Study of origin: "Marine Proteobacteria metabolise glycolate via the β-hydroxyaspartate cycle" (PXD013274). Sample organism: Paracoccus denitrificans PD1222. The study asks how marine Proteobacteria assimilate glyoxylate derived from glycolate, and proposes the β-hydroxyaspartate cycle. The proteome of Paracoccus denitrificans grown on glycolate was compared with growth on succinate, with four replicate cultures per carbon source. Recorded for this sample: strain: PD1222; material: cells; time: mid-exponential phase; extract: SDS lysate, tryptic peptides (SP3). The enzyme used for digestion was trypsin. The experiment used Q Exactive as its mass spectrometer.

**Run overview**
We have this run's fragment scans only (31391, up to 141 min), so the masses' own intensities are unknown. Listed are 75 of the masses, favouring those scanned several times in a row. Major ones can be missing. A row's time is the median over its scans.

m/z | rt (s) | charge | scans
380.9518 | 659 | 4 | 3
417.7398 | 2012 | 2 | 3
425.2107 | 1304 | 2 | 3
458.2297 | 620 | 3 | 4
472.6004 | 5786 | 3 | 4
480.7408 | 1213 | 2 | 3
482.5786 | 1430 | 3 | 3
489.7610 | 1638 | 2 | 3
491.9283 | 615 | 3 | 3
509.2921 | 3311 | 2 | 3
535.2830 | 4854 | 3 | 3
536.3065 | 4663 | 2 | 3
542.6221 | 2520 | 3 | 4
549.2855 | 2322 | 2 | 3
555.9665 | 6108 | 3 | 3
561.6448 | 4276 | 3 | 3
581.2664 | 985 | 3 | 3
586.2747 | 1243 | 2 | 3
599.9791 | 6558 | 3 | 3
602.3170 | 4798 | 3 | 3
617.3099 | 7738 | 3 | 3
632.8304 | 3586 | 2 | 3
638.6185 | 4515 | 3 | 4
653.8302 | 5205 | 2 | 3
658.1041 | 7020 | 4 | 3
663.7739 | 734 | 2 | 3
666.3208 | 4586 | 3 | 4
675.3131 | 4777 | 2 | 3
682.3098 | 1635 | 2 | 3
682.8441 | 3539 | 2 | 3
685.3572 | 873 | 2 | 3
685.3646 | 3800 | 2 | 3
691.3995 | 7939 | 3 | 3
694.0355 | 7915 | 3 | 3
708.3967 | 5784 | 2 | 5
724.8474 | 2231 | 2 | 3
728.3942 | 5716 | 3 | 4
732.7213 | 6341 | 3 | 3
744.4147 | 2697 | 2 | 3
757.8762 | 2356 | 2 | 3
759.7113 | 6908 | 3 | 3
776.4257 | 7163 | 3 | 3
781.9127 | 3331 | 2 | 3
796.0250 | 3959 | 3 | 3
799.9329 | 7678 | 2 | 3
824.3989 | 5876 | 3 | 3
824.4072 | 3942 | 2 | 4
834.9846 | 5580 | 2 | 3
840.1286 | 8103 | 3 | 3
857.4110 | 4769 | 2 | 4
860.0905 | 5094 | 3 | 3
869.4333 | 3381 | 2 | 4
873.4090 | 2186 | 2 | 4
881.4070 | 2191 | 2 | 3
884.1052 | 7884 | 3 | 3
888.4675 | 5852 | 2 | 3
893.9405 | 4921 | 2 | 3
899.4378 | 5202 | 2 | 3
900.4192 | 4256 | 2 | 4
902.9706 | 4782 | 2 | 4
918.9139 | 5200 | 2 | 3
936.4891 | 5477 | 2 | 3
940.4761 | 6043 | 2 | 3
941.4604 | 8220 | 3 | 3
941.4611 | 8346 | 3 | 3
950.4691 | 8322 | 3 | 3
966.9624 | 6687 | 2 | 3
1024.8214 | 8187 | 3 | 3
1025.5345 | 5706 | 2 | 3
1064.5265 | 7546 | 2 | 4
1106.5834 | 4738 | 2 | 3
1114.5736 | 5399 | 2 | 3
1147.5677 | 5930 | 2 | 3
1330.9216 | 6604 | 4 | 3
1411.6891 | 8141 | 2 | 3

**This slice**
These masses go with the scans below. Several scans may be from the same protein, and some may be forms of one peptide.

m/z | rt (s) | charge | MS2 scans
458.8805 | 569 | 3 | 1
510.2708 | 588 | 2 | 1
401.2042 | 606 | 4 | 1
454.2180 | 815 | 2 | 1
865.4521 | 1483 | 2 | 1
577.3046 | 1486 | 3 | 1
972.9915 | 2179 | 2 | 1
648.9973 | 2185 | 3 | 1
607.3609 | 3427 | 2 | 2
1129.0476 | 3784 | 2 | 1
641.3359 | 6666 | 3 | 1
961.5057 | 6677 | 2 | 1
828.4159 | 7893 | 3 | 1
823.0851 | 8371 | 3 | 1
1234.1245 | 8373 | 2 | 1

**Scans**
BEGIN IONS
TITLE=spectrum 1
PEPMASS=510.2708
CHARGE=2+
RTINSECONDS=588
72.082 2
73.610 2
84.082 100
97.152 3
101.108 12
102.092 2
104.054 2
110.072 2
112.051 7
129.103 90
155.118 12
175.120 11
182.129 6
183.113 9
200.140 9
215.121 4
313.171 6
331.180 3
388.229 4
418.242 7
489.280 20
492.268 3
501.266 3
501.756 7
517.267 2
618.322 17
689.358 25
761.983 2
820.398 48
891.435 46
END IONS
Best candidate: KAMAEAGVSR (99%)
From: Dihydrolipoyllysine-residue succinyltransferase component of 2-oxoglutarate dehydrogenase complex (Pden_0554, A1AZH2)
Identified fragments: 84.082 (imm. K-NH3) | 820.398 (y8) | 891.435 (y9) | 689.358 (y7) | 489.280 (y5) | 618.322 (y6) | 101.108 (a1) | 175.120 (y1) | 183.113 (b2-NH3) | 200.140 (b2) | 418.242 (y4) | 501.756 (precursor-NH3^2) | 313.171 (b3-H2O) | 182.129 (b2-H2O) | 331.180 (b3) | 501.266 (precursor-H2O^2) | 104.054 (imm. M) | 72.082 (imm. V)

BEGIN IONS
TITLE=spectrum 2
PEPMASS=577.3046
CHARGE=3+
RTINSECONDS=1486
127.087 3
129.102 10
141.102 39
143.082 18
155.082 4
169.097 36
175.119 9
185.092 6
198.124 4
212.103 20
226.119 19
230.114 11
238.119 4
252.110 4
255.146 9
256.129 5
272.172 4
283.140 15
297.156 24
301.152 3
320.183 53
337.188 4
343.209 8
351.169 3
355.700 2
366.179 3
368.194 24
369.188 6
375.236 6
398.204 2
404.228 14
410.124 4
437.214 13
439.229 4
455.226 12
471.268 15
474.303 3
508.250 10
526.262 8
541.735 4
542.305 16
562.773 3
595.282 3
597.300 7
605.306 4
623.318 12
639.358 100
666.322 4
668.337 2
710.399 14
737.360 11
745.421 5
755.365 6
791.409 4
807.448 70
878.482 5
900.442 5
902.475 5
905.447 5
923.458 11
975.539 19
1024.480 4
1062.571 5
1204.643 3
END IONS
Best candidate: AASAPQAASPAPAPAQAPR (99%)
From: Dihydrolipoyllysine-residue succinyltransferase component of 2-oxoglutarate dehydrogenase complex (Pden_0554, A1AZH2)
Identified fragments: 639.358 (y6) | 807.448 (y8) | 320.183 (y6^2) | 141.102 (internal AP-CO) | 169.097 (internal AP) | 368.194 (internal APQA) | 297.156 (internal APQ) | 212.103 (b3-H2O) | 226.119 (internal PQ) | 975.539 (y10) | 143.082 (b2) | 542.305 (y5) | 283.140 (b4-H2O) | 471.268 (y4) | 710.399 (y7) | 404.228 (y8^2) | 455.226 (internal PQAAS) | 737.360 (b9-H2O) | 923.458 (b11) | 230.114 (b3) | 508.250 (b6-H2O) | 255.146 (y2-NH3) | 175.119 (y1) | 526.262 (b6) | 343.209 (y3) | 597.300 (b7) | 755.365 (b9) | 185.092 (internal SP) | 1062.571 (y11) | 878.482 (y9) | 905.447 (b11-H2O) | 256.129 (internal SAP) | 272.172 (y2) | 198.124 (internal PQ-CO) | 238.119 (internal SAP-H2O) | 337.188 (internal PAPA) | 1204.643 (y13) | 301.152 (b4) | 355.700 (y7^2) | 398.204 (b5) | 668.337 (b8)

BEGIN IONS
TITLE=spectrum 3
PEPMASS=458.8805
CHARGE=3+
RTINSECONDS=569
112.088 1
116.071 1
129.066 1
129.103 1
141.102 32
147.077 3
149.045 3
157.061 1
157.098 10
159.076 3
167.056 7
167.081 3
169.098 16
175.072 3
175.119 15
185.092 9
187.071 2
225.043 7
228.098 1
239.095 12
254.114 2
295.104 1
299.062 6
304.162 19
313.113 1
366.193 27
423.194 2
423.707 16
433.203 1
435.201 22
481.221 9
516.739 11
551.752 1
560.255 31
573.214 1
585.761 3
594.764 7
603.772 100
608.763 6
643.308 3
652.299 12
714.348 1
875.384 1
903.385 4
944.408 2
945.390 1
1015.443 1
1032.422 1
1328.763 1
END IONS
Best candidate: APSSADDAAREER (99%)
From: Dihydrolipoyllysine-residue succinyltransferase component of 2-oxoglutarate dehydrogenase complex (Pden_0554, A1AZH2)
Identified fragments: 603.772 (y11^2) | 141.102 (a2) | 560.255 (y10^2) | 366.193 (y6^2) | 435.201 (y12^3) | 304.162 (y2) | 423.707 (y7^2) | 169.098 (b2) | 175.119 (y1) | 652.299 (y12^2) | 516.739 (y9^2) | 157.098 (internal PS-CO) | 185.092 (internal PS) | 481.221 (y8^2) | 594.764 (y11-H2O^2) | 147.077 (internal SS-CO) | 167.081 (internal PS-H2O) | 175.072 (internal SS) | 159.076 (internal SA) | 944.408 (y8-NH3) | 187.071 (internal AD) | 112.088 (imm. R-NH3) | 433.203 (y3) | 1015.443 (y9-NH3) | 573.214 (internal PSSADD) | 157.061 (internal SS-H2O) | 714.348 (y6-NH3)

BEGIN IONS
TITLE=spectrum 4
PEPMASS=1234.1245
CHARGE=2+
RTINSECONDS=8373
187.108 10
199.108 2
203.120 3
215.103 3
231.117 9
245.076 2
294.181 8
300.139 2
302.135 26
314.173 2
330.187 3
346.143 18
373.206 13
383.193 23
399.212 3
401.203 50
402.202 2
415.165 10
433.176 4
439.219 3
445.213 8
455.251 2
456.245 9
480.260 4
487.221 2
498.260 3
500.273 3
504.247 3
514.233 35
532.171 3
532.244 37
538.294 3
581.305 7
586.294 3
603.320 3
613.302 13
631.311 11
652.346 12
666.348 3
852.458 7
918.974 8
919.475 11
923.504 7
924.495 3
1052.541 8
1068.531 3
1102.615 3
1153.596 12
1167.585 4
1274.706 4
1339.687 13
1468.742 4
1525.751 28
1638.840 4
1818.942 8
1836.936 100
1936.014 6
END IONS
Best candidate: SVDVMVPTLGESVTEATVATWFK (99%)
From: Dihydrolipoyllysine-residue succinyltransferase component of 2-oxoglutarate dehydrogenase complex (Pden_0554, A1AZH2)
Identified fragments: 1836.936 (y17) | 401.203 (b4) | 532.244 (b5) | 514.233 (b5-H2O) | 1525.751 (y14) | 302.135 (b3) | 383.193 (b4-H2O) | 346.143 (internal DVM) | 373.206 (a4) | 613.302 (b6-H2O) | 1339.687 (y12) | 1153.596 (y10) | 652.346 (y5) | 919.475 (y17^2+i) | 631.311 (b6) | 187.108 (b2) | 231.117 (internal VM) | 918.974 (y17^2) | 1818.942 (y17-H2O) | 445.213 (internal VDVM) | 1052.541 (y9) | 294.181 (y2) | 923.504 (y8) | 852.458 (y7) | 581.305 (y4) | 1936.014 (y18) | 1638.840 (y15) | 480.260 (y3) | 1468.742 (y13) | 215.103 (internal VD) | 924.495 (b9-H2O) | 504.247 (a5) | 603.320 (a6) | 330.187 (internal VMV) | 498.260 (internal PTLGE) | 203.120 (internal VM-CO) | 199.108 (internal PT) | 314.173 (internal VDV)

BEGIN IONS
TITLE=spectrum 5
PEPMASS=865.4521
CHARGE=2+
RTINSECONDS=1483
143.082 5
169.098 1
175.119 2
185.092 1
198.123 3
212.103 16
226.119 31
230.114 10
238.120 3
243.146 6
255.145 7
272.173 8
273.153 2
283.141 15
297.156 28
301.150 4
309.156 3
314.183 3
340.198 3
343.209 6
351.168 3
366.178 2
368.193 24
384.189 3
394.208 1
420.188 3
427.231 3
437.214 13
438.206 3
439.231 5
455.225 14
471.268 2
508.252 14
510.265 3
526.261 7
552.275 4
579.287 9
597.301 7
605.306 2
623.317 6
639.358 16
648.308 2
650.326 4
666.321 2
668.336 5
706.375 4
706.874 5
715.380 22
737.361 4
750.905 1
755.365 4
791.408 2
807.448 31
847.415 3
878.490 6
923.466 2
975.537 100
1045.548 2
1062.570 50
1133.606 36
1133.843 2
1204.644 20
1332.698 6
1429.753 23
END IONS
Same neutral mass as scan 2, in a different charge state and at about the same time. Shared peaks include that scan's y3, y4, y6, y8, y9, y10, y11 and y13.
Best candidate: AASAPQAASPAPAPAQAPR (99%)
From: Dihydrolipoyllysine-residue succinyltransferase component of 2-oxoglutarate dehydrogenase complex (Pden_0554, A1AZH2)
Identified fragments: 975.537 (y10) | 1062.570 (y11) | 1133.606 (y12) | 226.119 (internal PQ) | 807.448 (y8) | 297.156 (internal APQ) | 368.193 (internal APQA) | 1429.753 (y15) | 715.380 (y15^2) | 1204.644 (y13) | 639.358 (y6) | 212.103 (b3-H2O) | 283.141 (b4-H2O) | 455.225 (internal PQAAS) | 508.252 (b6-H2O) | 230.114 (b3) | 579.287 (b7-H2O) | 272.173 (y2) | 526.261 (b6) | 597.301 (b7) | 255.145 (y2-NH3) | 878.490 (y9) | 1332.698 (y14) | 343.209 (y3) | 668.336 (b8) | 143.082 (b2) | 706.874 (y15-NH3^2) | 737.361 (b9-H2O) | 301.150 (b4) | 650.326 (b8-H2O) | 706.375 (y15-H2O^2) | 755.365 (b9) | 552.275 (internal PQAASP) | 198.123 (internal PQ-CO) | 384.189 (internal SAPQ) | 175.119 (y1) | 471.268 (y4) | 273.153 (a4) | 1045.548 (y11-NH3) | 923.466 (b11) | 169.098 (internal AP) | 750.905 (y16^2) | 185.092 (internal SP)

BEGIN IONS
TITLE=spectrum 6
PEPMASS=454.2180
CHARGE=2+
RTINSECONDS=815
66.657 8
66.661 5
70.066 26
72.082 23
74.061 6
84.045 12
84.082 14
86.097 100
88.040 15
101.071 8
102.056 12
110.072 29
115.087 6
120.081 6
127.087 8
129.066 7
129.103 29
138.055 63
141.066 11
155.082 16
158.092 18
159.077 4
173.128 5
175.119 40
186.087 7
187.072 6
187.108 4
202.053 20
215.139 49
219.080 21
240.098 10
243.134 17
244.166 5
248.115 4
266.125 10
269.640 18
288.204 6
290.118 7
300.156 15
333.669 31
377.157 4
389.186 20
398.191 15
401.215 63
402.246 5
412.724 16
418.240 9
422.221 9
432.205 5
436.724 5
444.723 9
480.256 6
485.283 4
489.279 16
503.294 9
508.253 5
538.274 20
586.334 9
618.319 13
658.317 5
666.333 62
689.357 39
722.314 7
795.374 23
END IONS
Relative to scan 1, the neutral mass is about 112.11 Da lighter. The peaks in common include scan 1's y1, y4, y5, y6 and y7. Shifted by that mass: scan 1's b3 to 219.080 (b2 here).
Best candidate: AM(ox)AEAGVSR (99%)
From: Dihydrolipoyllysine-residue succinyltransferase component of 2-oxoglutarate dehydrogenase complex (Pden_0554, A1AZH2)
Identified fragments: 401.215 (y4-NH3) | 175.119 (y1) | 689.357 (y7) | 72.082 (imm. V) | 219.080 (b2) | 158.092 (y1-NH3) | 155.082 (b2-CH4SO) | 489.279 (y5) | 618.319 (y6) | 84.045 (imm. E-H2O) | 102.056 (imm. E) | 422.221 (precursor-CH4SO^2) | 418.240 (y4) | 290.118 (b3)

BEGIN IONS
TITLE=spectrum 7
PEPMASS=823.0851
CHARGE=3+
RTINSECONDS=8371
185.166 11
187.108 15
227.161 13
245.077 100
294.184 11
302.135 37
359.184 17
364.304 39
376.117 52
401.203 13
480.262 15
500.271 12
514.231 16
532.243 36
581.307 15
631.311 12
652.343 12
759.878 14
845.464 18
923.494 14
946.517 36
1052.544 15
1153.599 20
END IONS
The same neutral mass as scan 4, in a different charge state and at about the same time. Shared peaks include that scan's b6, y2, y3, y4, y5, y8, y9 and y10.
Best candidate: SVDVMVPTLGESVTEATVATWFK (99%)
From: Dihydrolipoyllysine-residue succinyltransferase component of 2-oxoglutarate dehydrogenase complex (Pden_0554, A1AZH2)
Identified fragments: 302.135 (b3) | 532.243 (b5) | 1153.599 (y10) | 514.231 (b5-H2O) | 581.307 (y4) | 480.262 (y3) | 1052.544 (y9) | 187.108 (b2) | 923.494 (y8) | 401.203 (b4) | 652.343 (y5) | 631.311 (b6) | 294.184 (y2)

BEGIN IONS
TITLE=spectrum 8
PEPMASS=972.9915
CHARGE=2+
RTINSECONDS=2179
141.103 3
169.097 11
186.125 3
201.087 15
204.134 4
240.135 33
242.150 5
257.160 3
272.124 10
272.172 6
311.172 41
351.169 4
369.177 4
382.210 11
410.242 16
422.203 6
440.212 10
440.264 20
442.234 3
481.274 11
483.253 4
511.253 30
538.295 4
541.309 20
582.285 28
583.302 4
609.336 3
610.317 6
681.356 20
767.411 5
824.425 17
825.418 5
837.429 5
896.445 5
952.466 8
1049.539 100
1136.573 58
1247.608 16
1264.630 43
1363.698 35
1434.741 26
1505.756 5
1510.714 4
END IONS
Best candidate: AEAPAAAVQSPGAGPETPAPR (99%)
From: Dihydrolipoyllysine-residue succinyltransferase component of 2-oxoglutarate dehydrogenase complex (Pden_0554, A1AZH2)
Identified fragments: 1049.539 (y11) | 1136.573 (y12) | 1264.630 (y13) | 311.172 (internal APAA) | 1363.698 (y14) | 240.135 (internal APA) | 511.253 (b6) | 582.285 (b7) | 1434.741 (y15) | 541.309 (y5) | 681.356 (b8) | 440.264 (y4) | 824.425 (y8) | 410.242 (internal PAAAV) | 1247.608 (y13-NH3) | 201.087 (b2) | 169.097 (internal AP) | 272.124 (b3) | 440.212 (b5) | 422.203 (b5-H2O) | 272.172 (y2) | 837.429 (y18^2) | 767.411 (y7) | 242.150 (internal AAV) | 1505.756 (y16) | 896.445 (b10) | 538.295 (internal PAAAVQ) | 369.177 (b4) | 483.253 (a6) | 351.169 (b4-H2O) | 141.103 (internal AP-CO)

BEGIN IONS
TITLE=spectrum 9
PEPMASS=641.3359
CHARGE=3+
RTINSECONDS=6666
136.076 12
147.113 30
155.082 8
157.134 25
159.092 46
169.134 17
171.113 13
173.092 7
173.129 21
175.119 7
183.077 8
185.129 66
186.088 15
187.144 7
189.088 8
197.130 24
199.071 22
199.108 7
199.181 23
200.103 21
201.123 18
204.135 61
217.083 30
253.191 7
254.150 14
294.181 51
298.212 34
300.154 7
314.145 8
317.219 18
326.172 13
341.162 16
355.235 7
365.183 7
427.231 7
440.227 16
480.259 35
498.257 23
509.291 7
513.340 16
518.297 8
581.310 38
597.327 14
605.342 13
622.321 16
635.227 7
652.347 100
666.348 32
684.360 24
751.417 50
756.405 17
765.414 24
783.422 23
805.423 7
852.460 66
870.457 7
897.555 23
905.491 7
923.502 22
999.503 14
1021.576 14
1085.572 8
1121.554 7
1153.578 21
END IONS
Best candidate: VPTLGESVSEATVATWFK (99%)
From: Dihydrolipoyllysine-residue succinyltransferase component of 2-oxoglutarate dehydrogenase complex (Pden_0554, A1AZH2)
Identified fragments: 652.347 (y5) | 852.460 (y7) | 294.181 (y2) | 751.417 (y6) | 159.092 (imm. W) | 581.310 (y4) | 480.259 (y3) | 666.348 (b7-H2O) | 217.083 (internal ES) | 147.113 (y1) | 684.360 (b7) | 765.414 (b8-H2O) | 197.130 (b2) | 498.257 (internal PTLGE) | 783.422 (b8) | 923.502 (y8) | 199.071 (internal ES-H2O) | 1153.578 (b12-H2O) | 173.129 (internal TV-CO) | 201.123 (internal TV) | 169.134 (a2) | 999.503 (b10) | 597.327 (b6) | 171.113 (internal LG) | 155.082 (internal AT-H2O) | 189.088 (internal ES-CO) | 1121.554 (y10-H2O) | 300.154 (internal LGE) | 870.457 (b9) | 199.108 (internal PT) | 173.092 (internal AT) | 905.491 (y8-H2O)

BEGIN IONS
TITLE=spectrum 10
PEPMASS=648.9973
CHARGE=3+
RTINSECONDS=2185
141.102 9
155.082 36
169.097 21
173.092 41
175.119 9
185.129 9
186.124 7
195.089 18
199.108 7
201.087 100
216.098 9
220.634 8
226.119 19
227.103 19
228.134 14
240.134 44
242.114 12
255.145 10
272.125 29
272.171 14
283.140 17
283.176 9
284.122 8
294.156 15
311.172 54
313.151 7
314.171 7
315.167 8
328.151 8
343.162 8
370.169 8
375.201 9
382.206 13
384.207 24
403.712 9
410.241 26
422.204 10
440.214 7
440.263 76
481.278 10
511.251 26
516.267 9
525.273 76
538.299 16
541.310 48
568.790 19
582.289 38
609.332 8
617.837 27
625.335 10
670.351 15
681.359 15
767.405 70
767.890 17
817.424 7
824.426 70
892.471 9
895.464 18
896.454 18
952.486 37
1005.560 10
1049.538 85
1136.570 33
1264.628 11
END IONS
Same neutral mass as scan 8, at another charge and at about the same time. Recurring here: scan 8's y2, y4, y5, y7, y8, y11, y12 and y13.
Best candidate: AEAPAAAVQSPGAGPETPAPR (99%)
From: Dihydrolipoyllysine-residue succinyltransferase component of 2-oxoglutarate dehydrogenase complex (Pden_0554, A1AZH2)
Identified fragments: 201.087 (b2) | 1049.538 (y11) | 440.263 (y4) | 525.273 (y11^2) | 824.426 (y8) | 767.405 (y7) | 311.172 (internal APAA) | 541.310 (y5) | 240.134 (internal APA) | 173.092 (a2) | 582.289 (b7) | 952.486 (y10) | 155.082 (internal PG) | 1136.570 (y12) | 272.125 (b3) | 511.251 (b6) | 410.241 (internal PAAAV) | 384.207 (y7^2) | 169.097 (internal AP) | 227.103 (internal PE) | 568.790 (y12^2) | 226.119 (internal PGA) | 895.464 (y9) | 896.454 (b10) | 283.140 (internal PGAG) | 538.299 (internal PAAAVQ) | 670.351 (y6) | 681.359 (b8) | 228.134 (internal VQ) | 272.171 (y2) | 242.114 (internal SPG) | 1264.628 (y13) | 422.204 (b5-H2O) | 255.145 (y2-NH3) | 516.267 (y11-H2O^2) | 216.098 (internal QS) | 141.102 (internal AP-CO) | 175.119 (y1) | 375.201 (y7-H2O^2) | 403.712 (y8-H2O^2) | 328.151 (internal PET) | 315.167 (internal VQS) | 370.169 (internal QSPG) | 284.122 (internal GPE) | 220.634 (y4^2) | 440.214 (b5) | 199.108 (internal TP) | 313.151 (internal QSP)

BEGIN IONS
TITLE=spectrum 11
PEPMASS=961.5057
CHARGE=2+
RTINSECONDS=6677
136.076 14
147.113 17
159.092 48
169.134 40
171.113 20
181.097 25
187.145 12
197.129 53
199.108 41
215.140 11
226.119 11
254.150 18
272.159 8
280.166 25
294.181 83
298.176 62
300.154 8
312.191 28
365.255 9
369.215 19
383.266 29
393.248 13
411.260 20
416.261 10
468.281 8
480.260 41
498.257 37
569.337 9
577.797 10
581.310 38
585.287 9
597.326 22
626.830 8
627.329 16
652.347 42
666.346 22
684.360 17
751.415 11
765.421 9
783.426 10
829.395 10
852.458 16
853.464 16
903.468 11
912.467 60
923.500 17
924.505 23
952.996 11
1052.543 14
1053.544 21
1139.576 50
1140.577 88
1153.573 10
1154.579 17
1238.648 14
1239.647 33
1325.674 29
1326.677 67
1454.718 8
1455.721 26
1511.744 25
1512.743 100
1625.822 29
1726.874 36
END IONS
The same neutral mass as scan 9, at another charge and at about the same time. Shared peaks include scan 9's y1, y2, y3, y4, y5, y6, y7 and y8.
Best candidate: VPTLGESVSEATVATWFK (90%)
From: Dihydrolipoyllysine-residue succinyltransferase component of 2-oxoglutarate dehydrogenase complex (Pden_0554, A1AZH2)
Identified fragments: 294.181 (y2) | 298.176 (b3) | 197.129 (b2) | 1139.576 (y10) | 159.092 (imm. W) | 652.347 (y5) | 199.108 (internal PT) | 480.260 (y3) | 169.134 (a2) | 581.310 (y4) | 498.257 (internal PTLGE) | 383.266 (a4) | 1325.674 (y12) | 312.191 (internal PTL) | 280.166 (b3-H2O) | 181.097 (internal PT-H2O) | 1511.744 (y14) | 597.326 (b6) | 666.346 (b7-H2O) | 411.260 (b4) | 171.113 (internal LG) | 369.215 (internal PTLG) | 254.150 (internal TLG-H2O) | 684.360 (b7) | 147.113 (y1) | 923.500 (y8) | 853.464 (y7+i) | 852.458 (y7) | 1238.648 (y11) | 1052.543 (y9) | 393.248 (b4-H2O) | 187.145 (internal TL-CO) | 751.415 (y6) | 215.140 (internal TL) | 1153.573 (b12-H2O) | 783.426 (b8) | 585.287 (internal PTLGES) | 765.421 (b8-H2O) | 1454.718 (y13) | 468.281 (b5) | 272.159 (internal TLG) | 300.154 (internal LGE)

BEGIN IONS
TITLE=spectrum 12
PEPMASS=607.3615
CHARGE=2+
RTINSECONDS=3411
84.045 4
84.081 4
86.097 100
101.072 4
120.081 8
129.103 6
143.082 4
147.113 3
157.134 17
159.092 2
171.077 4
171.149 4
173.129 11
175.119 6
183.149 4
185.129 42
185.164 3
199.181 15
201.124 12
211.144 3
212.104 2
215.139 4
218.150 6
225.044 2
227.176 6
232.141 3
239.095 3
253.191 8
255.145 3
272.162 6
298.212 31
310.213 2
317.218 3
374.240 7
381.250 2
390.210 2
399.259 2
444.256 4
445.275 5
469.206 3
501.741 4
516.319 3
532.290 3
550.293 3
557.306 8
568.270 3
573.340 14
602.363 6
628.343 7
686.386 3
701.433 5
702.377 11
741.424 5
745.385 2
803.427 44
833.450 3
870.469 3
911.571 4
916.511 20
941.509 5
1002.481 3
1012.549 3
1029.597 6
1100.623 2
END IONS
Best candidate: LAIITEGAAGVAK (99%)
From: Dihydrolipoyllysine-residue succinyltransferase component of 2-oxoglutarate dehydrogenase complex (Pden_0554, A1AZH2)
Identified fragments: 86.097 (imm. L/I) | 803.427 (y9) | 185.129 (b2) | 298.212 (b3) | 916.511 (y10) | 157.134 (a2) | 199.181 (internal II-CO) | 573.340 (y7) | 201.124 (y2-NH3) | 702.377 (y8) | 374.240 (y4) | 218.150 (y2) | 227.176 (internal II) | 129.103 (y1-H2O) | 1029.597 (y11) | 445.275 (y5) | 215.139 (internal IT) | 84.045 (imm. E-H2O) | 84.081 (imm. K-NH3) | 143.082 (internal AA) | 317.218 (y3) | 516.319 (y6) | 147.113 (y1) | 1100.623 (y12) | 399.259 (internal AIIT)
Likely also present: SLAAELAPEGVR/2 at m/z 606.83, with 175.119 (y1) | 272.162 (b3) | 557.306 (y5) | 628.343 (y6) | 741.424 (y7) | 870.469 (y8) | 941.509 (y9) | 1012.549 (y10)

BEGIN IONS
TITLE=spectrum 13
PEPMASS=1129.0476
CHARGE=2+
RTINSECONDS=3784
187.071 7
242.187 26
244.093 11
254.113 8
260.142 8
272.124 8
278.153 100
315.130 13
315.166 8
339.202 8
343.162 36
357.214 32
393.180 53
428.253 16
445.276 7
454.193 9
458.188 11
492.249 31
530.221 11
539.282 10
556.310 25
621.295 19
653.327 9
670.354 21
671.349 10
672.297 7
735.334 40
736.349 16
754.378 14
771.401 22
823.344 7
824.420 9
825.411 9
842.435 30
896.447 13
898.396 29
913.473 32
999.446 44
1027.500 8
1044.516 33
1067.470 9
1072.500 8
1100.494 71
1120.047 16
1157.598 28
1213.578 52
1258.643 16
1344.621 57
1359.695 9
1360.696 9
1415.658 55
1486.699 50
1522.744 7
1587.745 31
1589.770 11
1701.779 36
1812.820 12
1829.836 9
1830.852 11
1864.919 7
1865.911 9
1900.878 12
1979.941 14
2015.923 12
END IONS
Best candidate: LKDAQNTAAMLTTYNEVDMK (99%)
From: Dihydrolipoyllysine-residue succinyltransferase component of 2-oxoglutarate dehydrogenase complex (Pden_0554, A1AZH2)
Identified fragments: 278.153 (y2) | 1100.494 (y9) | 1344.621 (y11) | 1415.658 (y12) | 393.180 (y3) | 1213.578 (y10) | 1486.699 (y13) | 999.446 (y8) | 735.334 (y6) | 1701.779 (y15) | 343.162 (internal NEV) | 1044.516 (b10) | 913.473 (b9) | 357.214 (b3) | 492.249 (y4) | 1587.745 (y14) | 842.435 (b8) | 898.396 (y7) | 1157.598 (b11) | 242.187 (b2) | 556.310 (b5) | 771.401 (b7) | 670.354 (b6) | 621.295 (y5) | 1258.643 (b12) | 428.253 (b4) | 1120.047 (precursor-H2O^2) | 1979.941 (b18) | 754.378 (b7-NH3) | 896.447 (b9-NH3) | 315.130 (internal DAQ) | 1812.820 (y16-NH3) | 2015.923 (y18) | 1900.878 (y17) | 1830.852 (y16+i) | 458.188 (internal NEVD) | 244.093 (internal NE) | 539.282 (b5-NH3) | 671.349 (b13-H2O^2) | 1865.911 (b17+i) | 653.327 (b6-NH3) | 825.411 (b8-NH3) | 824.420 (b8-H2O) | 1829.836 (y16) | 1360.696 (b13+i) | 1359.695 (b13) | 260.142 (y2-H2O) | 1072.500 (y19^2) | 339.202 (b3-H2O) | 315.166 (internal KDA) | 1864.919 (b17) | 187.071 (internal DA)

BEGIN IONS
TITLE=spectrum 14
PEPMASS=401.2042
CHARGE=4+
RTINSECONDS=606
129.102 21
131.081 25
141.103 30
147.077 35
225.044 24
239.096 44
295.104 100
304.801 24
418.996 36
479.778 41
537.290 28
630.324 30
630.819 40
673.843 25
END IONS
Against scan 3, the neutral mass is about 227.17 Da heavier. Moved by the same mass, divided by the ion's charge: scan 3's y6^2 to 479.778 (y8^2 here), y7^2 to 537.290 (y9^2 here), y9^2 to 630.324 (y11^2 here), y10^2 to 673.843 (y12^2 here).
Best candidate: APSSADDAAREERVK (90%)
From: Dihydrolipoyllysine-residue succinyltransferase component of 2-oxoglutarate dehydrogenase complex (Pden_0554, A1AZH2)
Identified fragments: 479.778 (y8^2) | 141.103 (a2) | 630.324 (y11^2) | 537.290 (y9^2) | 673.843 (y12^2) | 129.102 (y1-H2O)

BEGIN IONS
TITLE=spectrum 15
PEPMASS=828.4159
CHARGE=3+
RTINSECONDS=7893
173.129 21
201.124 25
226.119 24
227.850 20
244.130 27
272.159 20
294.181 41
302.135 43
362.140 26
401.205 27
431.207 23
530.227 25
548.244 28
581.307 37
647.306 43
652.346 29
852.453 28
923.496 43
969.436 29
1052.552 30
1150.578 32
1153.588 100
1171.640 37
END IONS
Relative to scan 4, the neutral mass is about 15.99 Da heavier. Recurring here: scan 4's b4, y2, y4, y5, y7, y8, y9 and y10. Shifted by that mass: scan 4's b5 to 548.244, b6 to 647.306.
Best candidate: SVDVM(ox)VPTLGESVTEATVATWFK (99%)
From: Dihydrolipoyllysine-residue succinyltransferase component of 2-oxoglutarate dehydrogenase complex (Pden_0554, A1AZH2)
Identified fragments: 1153.588 (y10) | 647.306 (b6) | 302.135 (b3) | 923.496 (y8) | 294.181 (y2) | 581.307 (y4) | 1052.552 (y9) | 652.346 (y5) | 852.453 (y7) | 548.244 (b5) | 401.205 (b4) | 362.140 (internal DVM(ox)) | 530.227 (b5-H2O) | 201.124 (internal VT) | 173.129 (internal VT-CO) | 272.159 (internal TLG)

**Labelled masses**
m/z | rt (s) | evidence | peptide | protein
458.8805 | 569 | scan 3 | APSSADDAAREER | Dihydrolipoyllysine-residue succinyltransferase component of 2-oxoglutarate dehydrogenase complex (A1AZH2)
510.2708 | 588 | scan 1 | KAMAEAGVSR | Dihydrolipoyllysine-residue succinyltransferase component of 2-oxoglutarate dehydrogenase complex (A1AZH2)
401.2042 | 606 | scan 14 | APSSADDAAREERVK | Dihydrolipoyllysine-residue succinyltransferase component of 2-oxoglutarate dehydrogenase complex (A1AZH2)
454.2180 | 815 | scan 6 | AM(ox)AEAGVSR | Dihydrolipoyllysine-residue succinyltransferase component of 2-oxoglutarate dehydrogenase complex (A1AZH2)
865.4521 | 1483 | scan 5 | AASAPQAASPAPAPAQAPR | Dihydrolipoyllysine-residue succinyltransferase component of 2-oxoglutarate dehydrogenase complex (A1AZH2)
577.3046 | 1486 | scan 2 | AASAPQAASPAPAPAQAPR | Dihydrolipoyllysine-residue succinyltransferase component of 2-oxoglutarate dehydrogenase complex (A1AZH2)
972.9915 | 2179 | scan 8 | AEAPAAAVQSPGAGPETPAPR | Dihydrolipoyllysine-residue succinyltransferase component of 2-oxoglutarate dehydrogenase complex (A1AZH2)
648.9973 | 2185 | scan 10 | AEAPAAAVQSPGAGPETPAPR | Dihydrolipoyllysine-residue succinyltransferase component of 2-oxoglutarate dehydrogenase complex (A1AZH2)
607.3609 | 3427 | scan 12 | LAIITEGAAGVAK | Dihydrolipoyllysine-residue succinyltransferase component of 2-oxoglutarate dehydrogenase complex (A1AZH2)
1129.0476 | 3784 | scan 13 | LKDAQNTAAMLTTYNEVDMK | Dihydrolipoyllysine-residue succinyltransferase component of 2-oxoglutarate dehydrogenase complex (A1AZH2)
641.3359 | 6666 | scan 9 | VPTLGESVSEATVATWFK | Dihydrolipoyllysine-residue succinyltransferase component of 2-oxoglutarate dehydrogenase complex (A1AZH2)
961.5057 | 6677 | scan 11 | VPTLGESVSEATVATWFK | Dihydrolipoyllysine-residue succinyltransferase component of 2-oxoglutarate dehydrogenase complex (A1AZH2)
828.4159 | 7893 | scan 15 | SVDVM(ox)VPTLGESVTEATVATWFK | Dihydrolipoyllysine-residue succinyltransferase component of 2-oxoglutarate dehydrogenase complex (A1AZH2)
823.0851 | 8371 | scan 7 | SVDVMVPTLGESVTEATVATWFK | Dihydrolipoyllysine-residue succinyltransferase component of 2-oxoglutarate dehydrogenase complex (A1AZH2)
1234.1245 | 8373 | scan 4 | SVDVMVPTLGESVTEATVATWFK | Dihydrolipoyllysine-residue succinyltransferase component of 2-oxoglutarate dehydrogenase complex (A1AZH2)

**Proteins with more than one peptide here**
- Scans 1, 2, 3, 4, 5, 6, 7, 8, 9, 10, 11, 12, 13, 14 and 15: 10 peptides of Dihydrolipoyllysine-residue succinyltransferase component of 2-oxoglutarate dehydrogenase complex (Pden_0554, A1AZH2). These scans cover residues 7-24, 108-130, 179-212, 223-232, 252-285 and 297-316 of its 510 residues.